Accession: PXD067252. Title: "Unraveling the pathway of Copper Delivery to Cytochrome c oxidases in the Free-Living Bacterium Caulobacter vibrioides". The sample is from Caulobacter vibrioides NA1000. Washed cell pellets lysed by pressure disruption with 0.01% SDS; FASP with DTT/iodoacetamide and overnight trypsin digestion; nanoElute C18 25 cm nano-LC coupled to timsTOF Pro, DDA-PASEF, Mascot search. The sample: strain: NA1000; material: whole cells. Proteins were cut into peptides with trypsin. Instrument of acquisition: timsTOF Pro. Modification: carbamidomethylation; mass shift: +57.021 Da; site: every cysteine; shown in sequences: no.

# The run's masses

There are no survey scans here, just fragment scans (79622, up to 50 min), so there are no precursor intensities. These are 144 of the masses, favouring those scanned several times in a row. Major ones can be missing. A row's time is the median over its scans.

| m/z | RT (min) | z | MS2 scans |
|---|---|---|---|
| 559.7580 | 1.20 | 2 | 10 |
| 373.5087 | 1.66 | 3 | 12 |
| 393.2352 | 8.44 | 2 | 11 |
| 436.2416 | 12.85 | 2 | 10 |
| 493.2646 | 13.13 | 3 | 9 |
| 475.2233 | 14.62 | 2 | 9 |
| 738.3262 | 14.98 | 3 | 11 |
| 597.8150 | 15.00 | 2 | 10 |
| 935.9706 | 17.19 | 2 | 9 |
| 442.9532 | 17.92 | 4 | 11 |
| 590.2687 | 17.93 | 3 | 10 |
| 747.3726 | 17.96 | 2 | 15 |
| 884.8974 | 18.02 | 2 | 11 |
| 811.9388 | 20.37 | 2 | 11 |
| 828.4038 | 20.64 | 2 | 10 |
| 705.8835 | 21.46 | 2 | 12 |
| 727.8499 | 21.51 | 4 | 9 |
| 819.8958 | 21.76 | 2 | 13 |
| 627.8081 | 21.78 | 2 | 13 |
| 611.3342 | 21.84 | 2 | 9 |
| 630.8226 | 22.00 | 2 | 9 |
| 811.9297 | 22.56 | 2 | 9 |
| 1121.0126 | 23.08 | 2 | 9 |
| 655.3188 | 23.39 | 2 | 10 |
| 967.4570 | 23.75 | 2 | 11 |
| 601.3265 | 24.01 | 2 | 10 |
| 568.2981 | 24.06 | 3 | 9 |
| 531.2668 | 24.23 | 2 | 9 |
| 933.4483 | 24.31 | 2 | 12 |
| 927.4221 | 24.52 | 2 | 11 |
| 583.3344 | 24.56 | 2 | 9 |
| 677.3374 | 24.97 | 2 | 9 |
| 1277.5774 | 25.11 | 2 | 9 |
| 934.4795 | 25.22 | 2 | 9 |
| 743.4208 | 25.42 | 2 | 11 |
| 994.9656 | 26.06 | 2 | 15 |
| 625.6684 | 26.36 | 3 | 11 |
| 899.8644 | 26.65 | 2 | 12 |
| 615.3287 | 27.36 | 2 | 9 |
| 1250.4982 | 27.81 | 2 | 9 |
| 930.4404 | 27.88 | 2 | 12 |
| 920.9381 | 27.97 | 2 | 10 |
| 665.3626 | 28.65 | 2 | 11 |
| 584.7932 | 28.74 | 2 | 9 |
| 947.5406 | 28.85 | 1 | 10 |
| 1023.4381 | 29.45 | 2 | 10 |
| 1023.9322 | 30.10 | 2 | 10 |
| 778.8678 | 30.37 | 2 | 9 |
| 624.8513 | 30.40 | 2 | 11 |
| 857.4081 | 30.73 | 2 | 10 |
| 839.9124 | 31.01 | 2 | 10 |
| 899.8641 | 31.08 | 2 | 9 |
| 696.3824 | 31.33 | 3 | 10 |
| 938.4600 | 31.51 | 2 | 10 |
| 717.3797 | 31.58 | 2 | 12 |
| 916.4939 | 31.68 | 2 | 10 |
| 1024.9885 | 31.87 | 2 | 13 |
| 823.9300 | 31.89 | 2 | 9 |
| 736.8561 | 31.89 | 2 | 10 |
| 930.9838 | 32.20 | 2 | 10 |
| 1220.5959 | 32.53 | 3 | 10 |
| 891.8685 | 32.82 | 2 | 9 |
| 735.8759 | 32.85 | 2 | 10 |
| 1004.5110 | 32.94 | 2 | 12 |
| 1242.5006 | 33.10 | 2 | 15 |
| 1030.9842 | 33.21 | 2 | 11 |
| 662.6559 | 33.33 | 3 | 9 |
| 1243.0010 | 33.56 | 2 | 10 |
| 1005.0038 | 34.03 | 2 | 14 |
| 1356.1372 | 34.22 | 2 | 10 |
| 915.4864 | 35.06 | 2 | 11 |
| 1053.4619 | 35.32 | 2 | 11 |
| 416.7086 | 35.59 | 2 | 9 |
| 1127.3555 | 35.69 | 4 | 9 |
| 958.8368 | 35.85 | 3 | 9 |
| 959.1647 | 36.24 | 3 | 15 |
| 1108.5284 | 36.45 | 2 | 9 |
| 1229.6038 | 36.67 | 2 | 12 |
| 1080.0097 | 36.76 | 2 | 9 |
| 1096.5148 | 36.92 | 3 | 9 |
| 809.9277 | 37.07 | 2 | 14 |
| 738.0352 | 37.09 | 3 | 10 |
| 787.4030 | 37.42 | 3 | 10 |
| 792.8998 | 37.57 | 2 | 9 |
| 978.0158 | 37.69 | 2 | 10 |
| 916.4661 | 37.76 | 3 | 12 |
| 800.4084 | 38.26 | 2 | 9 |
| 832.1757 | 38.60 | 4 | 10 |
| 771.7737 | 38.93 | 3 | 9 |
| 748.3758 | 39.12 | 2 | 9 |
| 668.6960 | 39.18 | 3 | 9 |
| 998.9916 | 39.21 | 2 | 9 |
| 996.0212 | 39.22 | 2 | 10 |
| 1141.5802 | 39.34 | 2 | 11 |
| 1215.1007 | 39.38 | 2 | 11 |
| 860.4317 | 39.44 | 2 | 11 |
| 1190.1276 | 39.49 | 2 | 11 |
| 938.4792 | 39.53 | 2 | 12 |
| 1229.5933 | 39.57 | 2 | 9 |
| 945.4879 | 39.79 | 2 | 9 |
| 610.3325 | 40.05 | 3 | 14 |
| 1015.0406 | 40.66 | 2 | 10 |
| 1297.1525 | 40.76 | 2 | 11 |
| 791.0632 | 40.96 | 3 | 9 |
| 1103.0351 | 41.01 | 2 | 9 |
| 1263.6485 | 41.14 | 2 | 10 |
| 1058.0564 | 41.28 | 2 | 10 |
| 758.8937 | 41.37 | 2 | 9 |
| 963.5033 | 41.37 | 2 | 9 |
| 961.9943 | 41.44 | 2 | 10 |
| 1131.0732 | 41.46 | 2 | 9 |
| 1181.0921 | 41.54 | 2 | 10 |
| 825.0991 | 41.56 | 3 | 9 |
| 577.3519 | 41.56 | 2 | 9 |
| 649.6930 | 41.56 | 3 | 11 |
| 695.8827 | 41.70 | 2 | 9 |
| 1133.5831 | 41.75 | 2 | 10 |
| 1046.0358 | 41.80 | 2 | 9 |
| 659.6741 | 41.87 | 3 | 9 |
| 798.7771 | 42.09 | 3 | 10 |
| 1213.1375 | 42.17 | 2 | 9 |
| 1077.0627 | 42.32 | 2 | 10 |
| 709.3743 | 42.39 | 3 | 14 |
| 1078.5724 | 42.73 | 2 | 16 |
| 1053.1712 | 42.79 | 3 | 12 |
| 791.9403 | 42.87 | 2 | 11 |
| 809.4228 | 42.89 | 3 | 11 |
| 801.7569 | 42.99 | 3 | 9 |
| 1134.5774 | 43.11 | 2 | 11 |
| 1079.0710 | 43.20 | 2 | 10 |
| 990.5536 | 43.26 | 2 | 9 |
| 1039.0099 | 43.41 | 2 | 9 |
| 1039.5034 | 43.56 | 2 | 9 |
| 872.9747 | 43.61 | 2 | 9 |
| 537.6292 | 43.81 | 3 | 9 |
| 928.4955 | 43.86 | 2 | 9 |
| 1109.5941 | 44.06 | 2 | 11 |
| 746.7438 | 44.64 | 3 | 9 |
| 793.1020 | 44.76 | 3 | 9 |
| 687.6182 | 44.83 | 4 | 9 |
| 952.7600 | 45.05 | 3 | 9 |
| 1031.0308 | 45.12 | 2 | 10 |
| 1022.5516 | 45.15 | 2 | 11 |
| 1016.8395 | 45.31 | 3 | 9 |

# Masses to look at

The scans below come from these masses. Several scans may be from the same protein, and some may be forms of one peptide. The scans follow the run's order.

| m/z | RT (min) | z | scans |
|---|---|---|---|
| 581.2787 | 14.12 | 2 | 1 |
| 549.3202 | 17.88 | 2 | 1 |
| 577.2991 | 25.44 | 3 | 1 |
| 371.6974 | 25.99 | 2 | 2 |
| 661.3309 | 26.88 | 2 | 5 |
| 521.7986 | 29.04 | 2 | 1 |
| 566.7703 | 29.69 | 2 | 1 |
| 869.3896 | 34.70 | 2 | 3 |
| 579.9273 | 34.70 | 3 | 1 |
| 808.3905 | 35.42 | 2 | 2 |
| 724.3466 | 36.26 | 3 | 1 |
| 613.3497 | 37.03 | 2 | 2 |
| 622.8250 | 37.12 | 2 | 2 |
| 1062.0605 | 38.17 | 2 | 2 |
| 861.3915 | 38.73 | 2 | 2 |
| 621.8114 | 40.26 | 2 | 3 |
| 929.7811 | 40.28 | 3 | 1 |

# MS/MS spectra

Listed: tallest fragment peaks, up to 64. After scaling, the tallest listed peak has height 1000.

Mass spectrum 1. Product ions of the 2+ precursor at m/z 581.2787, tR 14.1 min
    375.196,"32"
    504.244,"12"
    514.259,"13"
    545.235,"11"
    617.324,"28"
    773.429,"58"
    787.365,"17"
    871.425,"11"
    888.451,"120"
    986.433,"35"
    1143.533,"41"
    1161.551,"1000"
ID: ASDDRLEAER
Estimated confidence: very strong
Source protein: histidine kinase (CCNA_03675, A0A0H3CCT3)
Identified fragments:
y3+	375.196
y4+	504.244
b5+	545.235
y5+	617.324
y6+	773.429
b7+	787.365
y7-NH3+	871.425
y7+	888.451
p+	1161.551

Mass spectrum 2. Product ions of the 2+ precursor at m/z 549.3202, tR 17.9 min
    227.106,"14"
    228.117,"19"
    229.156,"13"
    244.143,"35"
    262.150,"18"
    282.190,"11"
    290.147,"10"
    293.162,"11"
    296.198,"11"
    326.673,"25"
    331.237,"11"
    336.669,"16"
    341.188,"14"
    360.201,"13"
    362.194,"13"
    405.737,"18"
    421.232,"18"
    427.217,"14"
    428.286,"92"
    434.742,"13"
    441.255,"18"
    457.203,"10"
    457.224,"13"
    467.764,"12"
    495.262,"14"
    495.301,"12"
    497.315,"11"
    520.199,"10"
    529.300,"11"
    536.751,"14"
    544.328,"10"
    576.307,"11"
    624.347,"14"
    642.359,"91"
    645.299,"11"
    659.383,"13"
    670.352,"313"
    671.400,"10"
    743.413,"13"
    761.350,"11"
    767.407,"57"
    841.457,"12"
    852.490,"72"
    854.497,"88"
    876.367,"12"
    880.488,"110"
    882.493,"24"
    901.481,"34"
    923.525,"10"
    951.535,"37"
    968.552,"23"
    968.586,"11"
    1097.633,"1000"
ID: SRPVTEPLAK
Estimated confidence: very strong
Source protein: Ubiquinone/menaquinone biosynthesis C-methyltransferase UbiE (ubiE, B8GVY5)
Identified fragments:
b2+	244.143
b5-H2O++	262.150
b6-H2O++	326.673
y3+	331.237
b3+	341.188
internal-PVTE	427.217
y4+	428.286
a6+	642.359
b6+	670.352
b7+	767.407
a8+	852.490
y8+	854.497
b8+	880.488
a9+	923.525
b9+	951.535
p+	1097.633

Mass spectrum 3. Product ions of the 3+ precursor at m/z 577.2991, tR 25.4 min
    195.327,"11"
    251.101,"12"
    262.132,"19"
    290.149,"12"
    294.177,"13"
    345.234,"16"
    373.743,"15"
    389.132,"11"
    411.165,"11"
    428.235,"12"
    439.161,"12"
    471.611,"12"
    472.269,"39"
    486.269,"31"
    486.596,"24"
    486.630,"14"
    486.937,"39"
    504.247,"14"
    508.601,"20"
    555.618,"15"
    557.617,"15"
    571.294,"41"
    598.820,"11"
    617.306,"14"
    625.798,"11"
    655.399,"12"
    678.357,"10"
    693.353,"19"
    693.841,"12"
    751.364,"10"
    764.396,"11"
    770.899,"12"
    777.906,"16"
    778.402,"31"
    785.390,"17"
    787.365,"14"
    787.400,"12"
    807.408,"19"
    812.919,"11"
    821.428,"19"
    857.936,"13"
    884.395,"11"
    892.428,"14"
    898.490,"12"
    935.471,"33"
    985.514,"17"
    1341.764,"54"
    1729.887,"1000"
ID: ASDDRLEAERLEAVR
Estimated confidence: strong
Source protein: histidine kinase (CCNA_03675, A0A0H3CCT3)
Identified fragments:
y5++	294.177
b4+	389.132
y7-NH3++	428.235
y8++	472.269
y12+++	486.269
p-H2O+++	571.294
y13-NH3++	777.906
b14++	778.402
b7+	787.365
y14-NH3++	821.428
y11+	1341.764
p+	1729.887

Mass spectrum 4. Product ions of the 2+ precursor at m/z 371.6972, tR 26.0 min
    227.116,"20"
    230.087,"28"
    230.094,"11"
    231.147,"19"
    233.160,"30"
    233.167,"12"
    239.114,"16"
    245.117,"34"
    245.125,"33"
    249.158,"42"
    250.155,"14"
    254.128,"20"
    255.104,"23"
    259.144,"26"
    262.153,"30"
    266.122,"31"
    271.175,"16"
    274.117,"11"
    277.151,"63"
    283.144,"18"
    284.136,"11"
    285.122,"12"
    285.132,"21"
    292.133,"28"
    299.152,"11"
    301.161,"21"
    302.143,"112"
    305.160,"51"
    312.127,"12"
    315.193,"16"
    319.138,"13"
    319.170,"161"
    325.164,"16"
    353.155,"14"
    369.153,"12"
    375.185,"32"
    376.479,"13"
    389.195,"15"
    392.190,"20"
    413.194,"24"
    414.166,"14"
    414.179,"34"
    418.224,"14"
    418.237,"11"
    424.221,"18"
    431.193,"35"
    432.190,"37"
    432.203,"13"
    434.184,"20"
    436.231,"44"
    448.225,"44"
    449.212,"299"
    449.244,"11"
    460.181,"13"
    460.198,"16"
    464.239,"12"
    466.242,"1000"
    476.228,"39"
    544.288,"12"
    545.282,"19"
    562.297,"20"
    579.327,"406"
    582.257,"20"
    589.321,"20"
ID: (pyro)-QLAQSGR
Estimated confidence: weak
Source protein: histidine kinase (CCNA_03675, A0A0H3CCT3), if the peptide is right
Identified fragments:
y3-H2O+	301.161
y3-NH3+	302.143
y3+	319.170
b4+	424.221

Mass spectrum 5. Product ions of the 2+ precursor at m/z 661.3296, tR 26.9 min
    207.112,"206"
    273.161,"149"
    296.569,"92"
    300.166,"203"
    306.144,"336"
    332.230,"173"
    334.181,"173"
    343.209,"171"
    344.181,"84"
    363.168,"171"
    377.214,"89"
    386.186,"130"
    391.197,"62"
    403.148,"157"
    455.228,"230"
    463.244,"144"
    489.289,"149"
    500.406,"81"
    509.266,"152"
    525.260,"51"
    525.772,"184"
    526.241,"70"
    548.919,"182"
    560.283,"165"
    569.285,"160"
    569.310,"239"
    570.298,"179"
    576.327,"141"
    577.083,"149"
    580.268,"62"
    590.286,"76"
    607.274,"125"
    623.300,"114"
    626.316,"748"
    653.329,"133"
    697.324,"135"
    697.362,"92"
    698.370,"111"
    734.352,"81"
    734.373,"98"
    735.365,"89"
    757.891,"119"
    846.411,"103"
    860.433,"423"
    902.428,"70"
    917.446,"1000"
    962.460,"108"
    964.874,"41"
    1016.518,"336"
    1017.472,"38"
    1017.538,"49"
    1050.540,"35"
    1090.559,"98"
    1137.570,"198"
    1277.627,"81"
ID: AAYVGYAGPEAPR
Estimated confidence: very strong
Source protein: histidine kinase (CCNA_03675, A0A0H3CCT3)
Identified fragments:
b3+	306.144
y3+	343.209
internal-AYVG	391.197
y4-NH3+	455.228
y5+	569.310
y11++	590.286
y6+	626.316
y7+	697.362
y8+	860.433
y9+	917.446
y10+	1016.518

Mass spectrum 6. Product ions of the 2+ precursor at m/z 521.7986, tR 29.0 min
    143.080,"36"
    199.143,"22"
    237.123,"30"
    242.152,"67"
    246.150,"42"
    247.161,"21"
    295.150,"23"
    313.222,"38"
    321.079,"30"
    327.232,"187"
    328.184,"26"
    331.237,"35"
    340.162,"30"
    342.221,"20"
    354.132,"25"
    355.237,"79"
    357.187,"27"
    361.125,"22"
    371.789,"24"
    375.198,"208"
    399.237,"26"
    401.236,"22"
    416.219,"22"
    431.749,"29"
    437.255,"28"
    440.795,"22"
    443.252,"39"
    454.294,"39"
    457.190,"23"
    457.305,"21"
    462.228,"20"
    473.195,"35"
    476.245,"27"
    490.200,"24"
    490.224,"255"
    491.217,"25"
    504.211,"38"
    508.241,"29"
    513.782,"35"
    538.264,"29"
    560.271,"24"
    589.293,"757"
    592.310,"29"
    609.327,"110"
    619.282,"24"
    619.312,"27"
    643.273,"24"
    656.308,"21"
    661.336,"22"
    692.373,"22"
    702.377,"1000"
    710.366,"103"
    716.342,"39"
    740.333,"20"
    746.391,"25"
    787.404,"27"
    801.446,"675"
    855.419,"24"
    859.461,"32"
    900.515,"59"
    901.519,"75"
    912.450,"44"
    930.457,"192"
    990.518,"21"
ID: AAVVLVDEAR
Estimated confidence: very strong
Source protein: histidine kinase (CCNA_03675, A0A0H3CCT3)
Identified fragments:
b2+	143.080
internal-VV	199.143
b3+	242.152
y5++	295.150
internal-LVD	328.184
y3-H2O+	357.187
y3+	375.198
y4-NH3+	473.195
y4+	490.224
y5+	589.293
y6+	702.377
y7+	801.446
y8+	900.515

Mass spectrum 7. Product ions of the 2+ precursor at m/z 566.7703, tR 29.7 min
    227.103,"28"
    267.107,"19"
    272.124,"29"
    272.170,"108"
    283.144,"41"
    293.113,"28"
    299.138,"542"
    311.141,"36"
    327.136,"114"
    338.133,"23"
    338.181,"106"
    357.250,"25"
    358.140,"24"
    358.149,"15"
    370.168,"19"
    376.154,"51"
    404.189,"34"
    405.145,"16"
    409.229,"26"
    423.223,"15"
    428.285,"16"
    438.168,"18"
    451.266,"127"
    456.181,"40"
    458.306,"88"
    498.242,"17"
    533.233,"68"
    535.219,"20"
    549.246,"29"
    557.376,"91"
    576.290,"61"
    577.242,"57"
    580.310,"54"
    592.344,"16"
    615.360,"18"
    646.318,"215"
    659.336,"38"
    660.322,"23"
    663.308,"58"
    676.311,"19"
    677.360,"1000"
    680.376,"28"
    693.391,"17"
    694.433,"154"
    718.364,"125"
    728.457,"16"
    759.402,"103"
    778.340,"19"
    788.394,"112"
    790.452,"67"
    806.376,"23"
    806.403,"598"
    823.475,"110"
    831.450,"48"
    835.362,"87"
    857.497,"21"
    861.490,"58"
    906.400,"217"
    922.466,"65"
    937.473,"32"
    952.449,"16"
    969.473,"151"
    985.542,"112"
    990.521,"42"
ID: YYEPELYR
Estimated confidence: very strong
Source protein: HipB-family transcriptional regulator (CCNA_02157, A0A0H3C9Z6)
Identified fragments:
internal-EP	227.103
internal-YE	293.113
a2+	299.138
b2+	327.136
y2+	338.181
b3-H2O+	438.168
y3+	451.266
b3+	456.181
b4-H2O+	535.219
y4+	580.310
y5+	677.360
y6-H2O+	788.394
y6+	806.403
y7-NH3+	952.449
y7+	969.473
Probable second peptide in the scan: AAEAGGFTAPLK (2+), giving b3+ 272.124, y3+ 357.250, y4+ 428.285, y10+ 990.521

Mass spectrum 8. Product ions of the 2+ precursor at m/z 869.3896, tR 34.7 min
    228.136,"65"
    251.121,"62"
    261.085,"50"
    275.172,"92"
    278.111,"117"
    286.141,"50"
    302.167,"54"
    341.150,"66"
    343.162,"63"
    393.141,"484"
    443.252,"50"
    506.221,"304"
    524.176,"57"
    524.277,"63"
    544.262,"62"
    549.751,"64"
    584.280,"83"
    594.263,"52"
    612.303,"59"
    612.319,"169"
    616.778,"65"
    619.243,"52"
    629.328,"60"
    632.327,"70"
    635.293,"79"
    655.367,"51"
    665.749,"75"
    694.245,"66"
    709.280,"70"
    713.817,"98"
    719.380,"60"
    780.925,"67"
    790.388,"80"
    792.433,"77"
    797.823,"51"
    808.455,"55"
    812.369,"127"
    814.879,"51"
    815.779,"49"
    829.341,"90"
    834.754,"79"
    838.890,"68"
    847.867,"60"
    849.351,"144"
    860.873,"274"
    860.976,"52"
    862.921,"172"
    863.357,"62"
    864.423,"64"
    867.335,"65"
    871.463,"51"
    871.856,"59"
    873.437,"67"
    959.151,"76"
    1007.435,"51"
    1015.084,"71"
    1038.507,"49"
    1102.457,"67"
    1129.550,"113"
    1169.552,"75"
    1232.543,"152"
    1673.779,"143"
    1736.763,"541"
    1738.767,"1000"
ID: NYDIMNDLM(ox)SGGVHR
Estimated confidence: weak
Other possibilities: NYDIM(ox)NDLMSGGVHR (very weak)
Source protein: Ubiquinone/menaquinone biosynthesis C-methyltransferase UbiE (ubiE, B8GVY5)
Identified fragments for the first candidate:
b2-NH3+	261.085
b2+	278.111
internal-NDL	343.162
b3+	393.141
b4+	506.221
y6+	612.319
y11++	616.778
b5-H2O+	619.243
y14++	812.369
p-NH3++	860.873
y11+	1232.543

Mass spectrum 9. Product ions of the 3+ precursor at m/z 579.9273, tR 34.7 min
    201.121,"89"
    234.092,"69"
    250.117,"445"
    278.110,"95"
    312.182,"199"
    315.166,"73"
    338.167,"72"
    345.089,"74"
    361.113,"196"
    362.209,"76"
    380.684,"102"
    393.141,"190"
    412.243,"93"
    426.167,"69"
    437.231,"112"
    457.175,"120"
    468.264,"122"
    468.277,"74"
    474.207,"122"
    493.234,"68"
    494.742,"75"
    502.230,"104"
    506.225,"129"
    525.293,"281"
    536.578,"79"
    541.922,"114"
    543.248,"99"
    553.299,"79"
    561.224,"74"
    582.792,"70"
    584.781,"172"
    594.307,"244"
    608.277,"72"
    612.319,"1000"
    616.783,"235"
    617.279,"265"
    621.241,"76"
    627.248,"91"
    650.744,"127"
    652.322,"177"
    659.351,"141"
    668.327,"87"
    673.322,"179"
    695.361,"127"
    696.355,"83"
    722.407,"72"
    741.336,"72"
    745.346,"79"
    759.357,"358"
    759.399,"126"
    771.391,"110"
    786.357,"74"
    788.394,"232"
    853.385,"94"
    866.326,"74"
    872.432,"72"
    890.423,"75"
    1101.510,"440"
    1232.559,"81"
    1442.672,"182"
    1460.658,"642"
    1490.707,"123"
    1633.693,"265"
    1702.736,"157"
ID: NYDIMNDLM(ox)SGGVHR
Estimated confidence: very strong
Source protein: Ubiquinone/menaquinone biosynthesis C-methyltransferase UbiE (ubiE, B8GVY5)
Identified fragments:
a2+	250.117
b2+	278.110
y2+	312.182
b3+	393.141
y4+	468.264
b4+	506.225
y5+	525.293
y11-CH4SO++	584.781
y6-H2O+	594.307
y11-NH3++	608.277
y6+	612.319
y11++	616.783
y11++ M+1	617.279
y12++	673.322
y7-CH4SO+	695.361
y7-H2O+	741.336
y7+	759.357
b7+	866.326
y8+	872.432
y10+	1101.510
y11+	1232.559
y13-H2O+	1442.672
y13+	1460.658

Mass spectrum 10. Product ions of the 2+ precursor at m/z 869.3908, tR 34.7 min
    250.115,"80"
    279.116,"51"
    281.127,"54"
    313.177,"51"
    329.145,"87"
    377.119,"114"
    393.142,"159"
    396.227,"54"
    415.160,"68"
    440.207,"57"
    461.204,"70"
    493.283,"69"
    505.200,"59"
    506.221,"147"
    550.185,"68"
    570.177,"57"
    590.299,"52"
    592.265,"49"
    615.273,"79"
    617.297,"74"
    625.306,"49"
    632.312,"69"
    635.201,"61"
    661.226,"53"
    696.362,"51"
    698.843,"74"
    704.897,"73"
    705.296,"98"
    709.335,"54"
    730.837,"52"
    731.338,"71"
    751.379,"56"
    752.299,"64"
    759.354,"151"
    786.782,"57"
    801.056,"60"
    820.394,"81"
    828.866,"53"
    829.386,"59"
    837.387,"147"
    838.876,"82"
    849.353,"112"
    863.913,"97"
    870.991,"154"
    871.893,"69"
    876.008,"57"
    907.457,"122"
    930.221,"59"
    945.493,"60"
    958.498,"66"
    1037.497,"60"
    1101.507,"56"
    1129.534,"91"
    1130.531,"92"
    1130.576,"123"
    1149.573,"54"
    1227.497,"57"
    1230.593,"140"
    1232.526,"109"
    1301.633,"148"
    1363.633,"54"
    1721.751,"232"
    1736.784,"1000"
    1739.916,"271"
The same neutral mass as scan 9, at another charge and at about the same time. Shared peaks include scan 9's b3+, b4+, y7+ and y10+.
ID: NYDIMNDLM(ox)SGGVHR
Estimated confidence: strong
Source protein: Ubiquinone/menaquinone biosynthesis C-methyltransferase UbiE (ubiE, B8GVY5)
Identified fragments:
a2+	250.115
b3+	393.142
b4+	506.221
y13++	730.837
y13++ M+1	731.338
y7+	759.354
p-CH4SO++	837.387
y10+	1101.507

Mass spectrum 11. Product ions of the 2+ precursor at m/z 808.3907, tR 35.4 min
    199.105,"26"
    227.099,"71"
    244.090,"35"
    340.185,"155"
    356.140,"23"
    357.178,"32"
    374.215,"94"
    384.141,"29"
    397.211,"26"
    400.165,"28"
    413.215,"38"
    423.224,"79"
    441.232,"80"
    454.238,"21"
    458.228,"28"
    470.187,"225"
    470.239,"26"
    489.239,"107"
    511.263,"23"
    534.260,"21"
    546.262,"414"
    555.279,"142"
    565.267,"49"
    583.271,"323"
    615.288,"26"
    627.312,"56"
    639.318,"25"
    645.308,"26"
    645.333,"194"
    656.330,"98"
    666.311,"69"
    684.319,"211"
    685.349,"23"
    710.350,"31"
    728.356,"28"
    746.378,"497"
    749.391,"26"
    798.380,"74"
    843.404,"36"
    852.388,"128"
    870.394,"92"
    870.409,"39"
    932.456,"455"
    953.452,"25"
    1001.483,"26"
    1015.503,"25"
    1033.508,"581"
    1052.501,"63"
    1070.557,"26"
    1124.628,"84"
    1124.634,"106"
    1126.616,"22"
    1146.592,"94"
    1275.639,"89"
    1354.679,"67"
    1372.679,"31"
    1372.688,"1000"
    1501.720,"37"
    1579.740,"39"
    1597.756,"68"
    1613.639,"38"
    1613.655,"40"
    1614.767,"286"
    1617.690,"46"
ID: GGEPEITWTVGDAQR
Estimated confidence: very strong
Source protein: Ubiquinone/menaquinone biosynthesis C-methyltransferase UbiE (ubiE, B8GVY5)
Identified fragments:
b3+	244.090
internal-PEI	340.185
y3+	374.215
internal-PEIT	441.232
y8-NH3++	458.228
b5+	470.187
y4+	489.239
y5+	546.262
a6+	555.279
b6-H2O+	565.267
b6+	583.271
y6-H2O+	627.312
y6+	645.333
b7-H2O+	666.311
b7+	684.319
y7-H2O+	728.356
y7+	746.378
b8-H2O+	852.388
b8+	870.394
y8+	932.456
b9-H2O+	953.452
y9-H2O+	1015.503
y9+	1033.508
b10-H2O+	1052.501
y10+	1146.592
y11+	1275.639
y12-H2O+	1354.679
y12+	1372.688
y13+	1501.720

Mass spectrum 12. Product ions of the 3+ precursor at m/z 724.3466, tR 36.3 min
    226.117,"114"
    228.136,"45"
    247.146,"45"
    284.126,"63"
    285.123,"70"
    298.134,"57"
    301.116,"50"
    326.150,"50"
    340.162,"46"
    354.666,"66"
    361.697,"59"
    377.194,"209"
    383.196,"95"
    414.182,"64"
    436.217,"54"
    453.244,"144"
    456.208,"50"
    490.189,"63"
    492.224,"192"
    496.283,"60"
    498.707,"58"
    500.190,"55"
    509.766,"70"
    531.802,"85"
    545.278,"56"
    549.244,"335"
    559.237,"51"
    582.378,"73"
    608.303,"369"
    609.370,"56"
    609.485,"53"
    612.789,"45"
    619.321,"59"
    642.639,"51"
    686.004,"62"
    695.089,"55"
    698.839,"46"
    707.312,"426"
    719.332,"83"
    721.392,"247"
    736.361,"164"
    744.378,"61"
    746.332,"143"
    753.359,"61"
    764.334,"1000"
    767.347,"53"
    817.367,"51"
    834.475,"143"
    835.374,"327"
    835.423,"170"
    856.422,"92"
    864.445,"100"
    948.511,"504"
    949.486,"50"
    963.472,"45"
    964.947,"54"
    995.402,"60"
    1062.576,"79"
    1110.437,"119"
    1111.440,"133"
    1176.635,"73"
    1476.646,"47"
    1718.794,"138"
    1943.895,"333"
ID: LNPQPGEVIIDCAGGTGDMAR
Estimated confidence: very strong
Source protein: Ubiquinone/menaquinone biosynthesis C-methyltransferase UbiE (ubiE, B8GVY5)
Identified fragments:
internal-PQ	226.117
b2+	228.136
internal-PGE	284.126
internal-NPQ	340.162
y3+	377.194
b4-NH3+	436.217
b4+	453.244
y4+	492.224
y5+	549.244
internal-PQPGEV	608.303
y7+	707.312
b7-NH3+	719.332
b7+	736.361
y8-H2O+	746.332
y8+	764.334
y9-H2O+	817.367
y9+	835.374
b8+	835.423
b9+	948.511
y10+	995.402
y11+	1110.437
y11+ M+1	1111.440
b11+	1176.635
y17+	1718.794
y19+	1943.895

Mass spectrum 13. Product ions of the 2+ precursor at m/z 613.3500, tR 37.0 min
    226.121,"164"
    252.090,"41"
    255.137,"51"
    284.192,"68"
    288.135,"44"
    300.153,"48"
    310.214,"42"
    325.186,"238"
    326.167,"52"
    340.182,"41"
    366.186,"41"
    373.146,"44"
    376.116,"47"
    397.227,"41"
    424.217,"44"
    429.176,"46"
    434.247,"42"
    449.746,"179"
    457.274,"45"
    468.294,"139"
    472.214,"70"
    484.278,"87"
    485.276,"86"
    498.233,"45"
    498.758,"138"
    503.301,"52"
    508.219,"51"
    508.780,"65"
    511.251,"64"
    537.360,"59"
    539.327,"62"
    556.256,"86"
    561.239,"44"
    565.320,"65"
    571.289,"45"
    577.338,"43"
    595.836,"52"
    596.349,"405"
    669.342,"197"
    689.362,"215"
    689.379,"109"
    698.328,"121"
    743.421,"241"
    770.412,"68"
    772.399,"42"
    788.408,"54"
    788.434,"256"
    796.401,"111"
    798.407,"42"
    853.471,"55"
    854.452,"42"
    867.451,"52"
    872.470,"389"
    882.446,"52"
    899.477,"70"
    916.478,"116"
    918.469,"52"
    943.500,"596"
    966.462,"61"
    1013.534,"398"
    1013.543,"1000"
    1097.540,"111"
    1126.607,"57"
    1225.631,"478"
ID: VIPQVGEWVAK
Estimated confidence: very strong
Source protein: Ubiquinone/menaquinone biosynthesis C-methyltransferase UbiE (ubiE, B8GVY5)
Identified fragments:
b3+	310.214
internal-PQV	325.186
y8-H2O++	449.746
y9-NH3++	498.758
y4+	503.301
internal-PQVGE	511.251
b6-NH3+	577.338
y6+	689.362
y7-H2O+	770.412
y7+	788.434
y8-NH3+	899.477
y8+	916.478
y9+	1013.543
y10+	1126.607
Probable second peptide in the scan: AVLAEFGAPVPR (2+), giving y4+ 468.294, b5+ 484.278, y5+ 539.327, y6+ 596.349, y7+ 743.421, y9+ 943.500

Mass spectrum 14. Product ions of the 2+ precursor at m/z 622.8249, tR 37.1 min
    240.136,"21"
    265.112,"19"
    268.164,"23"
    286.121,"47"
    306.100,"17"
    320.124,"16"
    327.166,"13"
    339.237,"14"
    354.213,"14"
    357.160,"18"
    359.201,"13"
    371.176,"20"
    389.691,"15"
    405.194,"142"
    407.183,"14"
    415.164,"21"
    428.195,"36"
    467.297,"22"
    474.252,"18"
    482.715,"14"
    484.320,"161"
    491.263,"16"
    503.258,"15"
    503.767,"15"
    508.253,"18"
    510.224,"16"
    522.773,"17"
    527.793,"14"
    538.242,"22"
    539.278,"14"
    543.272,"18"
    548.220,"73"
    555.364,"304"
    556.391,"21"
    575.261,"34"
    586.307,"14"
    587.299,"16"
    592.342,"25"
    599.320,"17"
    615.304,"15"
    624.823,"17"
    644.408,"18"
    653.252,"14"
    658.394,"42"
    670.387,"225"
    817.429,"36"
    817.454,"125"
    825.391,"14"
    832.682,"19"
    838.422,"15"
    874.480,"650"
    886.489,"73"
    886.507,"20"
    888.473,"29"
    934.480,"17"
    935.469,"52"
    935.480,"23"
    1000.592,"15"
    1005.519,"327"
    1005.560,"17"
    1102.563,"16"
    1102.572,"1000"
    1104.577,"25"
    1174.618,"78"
ID: AAPMGFDAPIVR
Estimated confidence: very strong
Source protein: histidine kinase (CCNA_03675, A0A0H3CCT3)
Identified fragments:
b3+	240.136
internal-PMG	286.121
internal-GFD	320.124
internal-APMG	357.160
b4+	371.176
b5+	428.195
y4-NH3+	467.297
y4+	484.320
y9++	503.258
y10-NH3++	543.272
internal-PMGFD	548.220
y5+	555.364
b6+	575.261
y11++	587.299
y6+	670.387
y7+	817.454
y8+	874.480
y9+	1005.519
y10+	1102.572

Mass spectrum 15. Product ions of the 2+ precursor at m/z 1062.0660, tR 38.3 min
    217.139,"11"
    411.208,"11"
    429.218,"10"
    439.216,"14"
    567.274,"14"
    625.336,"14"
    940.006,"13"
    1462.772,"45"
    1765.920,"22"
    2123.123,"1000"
ID: MLITTTPFIEGRPVQEYK
Estimated confidence: strong
Source protein: UPF0145 protein CCNA_02462 (CCNA_02462, B8GZD8)
Identified fragments:
a2+	217.139
y3+	439.216
y4+	567.274
y16++	940.006
y12+	1462.772
y15+	1765.920
p+	2123.123

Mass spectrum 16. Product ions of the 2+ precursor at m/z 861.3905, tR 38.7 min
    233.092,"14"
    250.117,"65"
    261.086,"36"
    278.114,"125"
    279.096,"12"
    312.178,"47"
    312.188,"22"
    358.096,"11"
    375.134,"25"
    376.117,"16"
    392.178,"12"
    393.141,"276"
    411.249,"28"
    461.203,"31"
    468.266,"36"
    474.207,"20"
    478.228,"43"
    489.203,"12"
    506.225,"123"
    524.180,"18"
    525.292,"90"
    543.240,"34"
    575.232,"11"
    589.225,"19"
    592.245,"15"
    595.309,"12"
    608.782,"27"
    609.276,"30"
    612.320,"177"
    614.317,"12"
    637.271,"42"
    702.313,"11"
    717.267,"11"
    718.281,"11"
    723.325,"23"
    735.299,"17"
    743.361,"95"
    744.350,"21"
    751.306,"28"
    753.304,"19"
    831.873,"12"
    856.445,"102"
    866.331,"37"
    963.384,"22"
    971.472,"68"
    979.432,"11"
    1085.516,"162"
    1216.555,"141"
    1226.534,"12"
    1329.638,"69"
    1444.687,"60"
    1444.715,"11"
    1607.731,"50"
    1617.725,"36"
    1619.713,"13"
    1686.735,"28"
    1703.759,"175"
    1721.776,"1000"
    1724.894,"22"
Compared with scan 9, the neutral mass is about 15.99 Da lighter. Recurring here: scan 9's b2+, b3+, b4+, b7+, y2+, y4+, y5+ and y6+. Shifted by that mass, divided by the ion's charge: scan 9's y7+ to 743.361, y8+ to 856.445, y10+ to 1085.516, y11+ to 1216.555, y11++ to 608.782.
ID: NYDIMNDLMSGGVHR
Estimated confidence: very strong
Source protein: Ubiquinone/menaquinone biosynthesis C-methyltransferase UbiE (ubiE, B8GVY5)
Identified fragments:
a2+	250.117
b2-NH3+	261.086
b2+	278.114
internal-YD	279.096
y2+	312.178
b3-H2O+	375.134
b3-NH3+	376.117
b3+	393.141
y3+	411.249
y4+	468.266
a4+	478.228
b4-NH3+	489.203
b4+	506.225
y5+	525.292
y11++	608.782
y6+	612.320
b5+	637.271
y7+	743.361
b6+	751.306
y8+	856.445
b7+	866.331
y9+	971.472
y10+	1085.516
y11+	1216.555
y12+	1329.638
y14+	1607.731
p+	1721.776

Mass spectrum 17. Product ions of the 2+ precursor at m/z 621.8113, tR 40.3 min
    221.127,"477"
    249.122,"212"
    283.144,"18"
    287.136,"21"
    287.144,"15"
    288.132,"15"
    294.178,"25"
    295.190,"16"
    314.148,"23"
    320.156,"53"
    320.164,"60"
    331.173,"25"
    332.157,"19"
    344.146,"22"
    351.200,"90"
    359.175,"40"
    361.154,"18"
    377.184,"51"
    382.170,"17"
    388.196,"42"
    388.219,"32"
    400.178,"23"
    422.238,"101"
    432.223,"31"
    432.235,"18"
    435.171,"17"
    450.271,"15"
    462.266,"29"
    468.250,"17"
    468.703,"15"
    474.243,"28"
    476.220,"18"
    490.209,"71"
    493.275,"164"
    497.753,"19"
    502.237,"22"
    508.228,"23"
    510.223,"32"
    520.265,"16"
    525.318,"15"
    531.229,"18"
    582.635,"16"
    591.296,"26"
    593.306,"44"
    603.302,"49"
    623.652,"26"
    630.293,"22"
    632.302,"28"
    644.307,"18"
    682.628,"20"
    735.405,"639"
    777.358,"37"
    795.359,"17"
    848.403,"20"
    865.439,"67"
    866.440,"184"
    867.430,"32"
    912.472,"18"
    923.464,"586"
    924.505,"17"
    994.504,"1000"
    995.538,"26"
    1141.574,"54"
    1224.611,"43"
ID: TFAGMIEAAGFK
Estimated confidence: very strong
Source protein: Ubiquinone/menaquinone biosynthesis C-methyltransferase UbiE (ubiE, B8GVY5)
Identified fragments:
a2+	221.127
b2+	249.122
y2+	294.178
b3+	320.164
y3+	351.200
b4-H2O+	359.175
b4+	377.184
y4+	422.238
b5-H2O+	490.209
y5+	493.275
y10++	497.753
b5+	508.228
b6-H2O+	603.302
y7+	735.405
y8+	866.440
y9+	923.464
y10+	994.504
y11+	1141.574

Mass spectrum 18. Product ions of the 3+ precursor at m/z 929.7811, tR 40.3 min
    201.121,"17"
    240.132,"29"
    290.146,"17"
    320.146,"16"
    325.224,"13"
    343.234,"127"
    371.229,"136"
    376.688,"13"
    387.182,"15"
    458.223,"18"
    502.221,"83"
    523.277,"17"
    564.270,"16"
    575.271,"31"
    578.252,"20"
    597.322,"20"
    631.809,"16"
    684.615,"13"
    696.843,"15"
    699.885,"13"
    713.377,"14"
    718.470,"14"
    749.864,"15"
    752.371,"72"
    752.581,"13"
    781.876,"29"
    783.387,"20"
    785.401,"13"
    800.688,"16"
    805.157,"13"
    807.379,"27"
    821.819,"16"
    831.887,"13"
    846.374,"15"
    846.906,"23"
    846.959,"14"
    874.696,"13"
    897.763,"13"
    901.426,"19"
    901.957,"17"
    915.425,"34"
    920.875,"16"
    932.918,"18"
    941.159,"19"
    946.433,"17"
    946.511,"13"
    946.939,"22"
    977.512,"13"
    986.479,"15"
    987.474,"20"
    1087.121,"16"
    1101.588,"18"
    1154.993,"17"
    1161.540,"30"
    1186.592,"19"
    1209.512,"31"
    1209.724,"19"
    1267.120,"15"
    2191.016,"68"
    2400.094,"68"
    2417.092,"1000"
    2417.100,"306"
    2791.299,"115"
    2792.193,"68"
ID: LSGIPEGELDSQGGNALYAYIHPDDR
Estimated confidence: very strong
Source protein: histidine kinase (CCNA_03675, A0A0H3CCT3)
Identified fragments:
b2+	201.121
b3-H2O+	240.132
y2+	290.146
y5++	320.146
a4+	343.234
b4+	371.229
y6++	376.688
y7++	458.223
y4+	502.221
y9++	575.271
b6+	597.322
y10++	631.809
y6+	752.371
b8+	783.387
y7+	915.425
y17++	946.433
y17++ M+1	946.939
y8+	986.479
y20+	2191.016
y22-NH3+	2400.094
y22+	2417.100

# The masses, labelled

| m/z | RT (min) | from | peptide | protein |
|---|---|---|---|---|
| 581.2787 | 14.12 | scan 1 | ASDDRLEAER | histidine kinase (A0A0H3CCT3) |
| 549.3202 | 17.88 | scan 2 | SRPVTEPLAK | ubiE |
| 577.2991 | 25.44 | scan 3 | ASDDRLEAERLEAVR | histidine kinase (A0A0H3CCT3) |
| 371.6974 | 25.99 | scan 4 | (pyro)-QLAQSGR (uncertain) | histidine kinase (A0A0H3CCT3), if the peptide is right |
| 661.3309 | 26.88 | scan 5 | AAYVGYAGPEAPR | histidine kinase (A0A0H3CCT3) |
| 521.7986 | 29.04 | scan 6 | AAVVLVDEAR | histidine kinase (A0A0H3CCT3) |
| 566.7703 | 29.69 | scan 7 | YYEPELYR | HipB-family transcriptional regulator (A0A0H3C9Z6) |
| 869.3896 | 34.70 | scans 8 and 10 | NYDIMNDLM(ox)SGGVHR | ubiE |
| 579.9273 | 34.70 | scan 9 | NYDIMNDLM(ox)SGGVHR | ubiE |
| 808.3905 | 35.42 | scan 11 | GGEPEITWTVGDAQR | ubiE |
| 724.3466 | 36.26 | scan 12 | LNPQPGEVIIDCAGGTGDMAR | ubiE |
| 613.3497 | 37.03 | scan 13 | VIPQVGEWVAK | ubiE |
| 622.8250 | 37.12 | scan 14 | AAPMGFDAPIVR | histidine kinase (A0A0H3CCT3) |
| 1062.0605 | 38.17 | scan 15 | MLITTTPFIEGRPVQEYK | CCNA_02462 |
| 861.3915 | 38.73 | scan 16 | NYDIMNDLMSGGVHR | ubiE |
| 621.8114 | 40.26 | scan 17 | TFAGMIEAAGFK | ubiE |
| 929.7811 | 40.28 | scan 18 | LSGIPEGELDSQGGNALYAYIHPDDR | histidine kinase (A0A0H3CCT3) |

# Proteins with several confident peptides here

- Scans 1, 3, 5, 6, 14 and 18: 6 peptides of histidine kinase (CCNA_03675, A0A0H3CCT3). These scans cover residues 7-21, 51-60, 64-76, 183-208 and 582-593 of its 612 residues. Scan 4 may belong here too.
- Scans 2, 8, 9, 10, 11, 12, 13, 16 and 17: 6 peptides of Ubiquinone/menaquinone biosynthesis C-methyltransferase UbiE (ubiE, B8GVY5). These scans cover residues 32-46, 56-76, 113-127, 173-182, 191-201 and 221-232 of its 252 residues.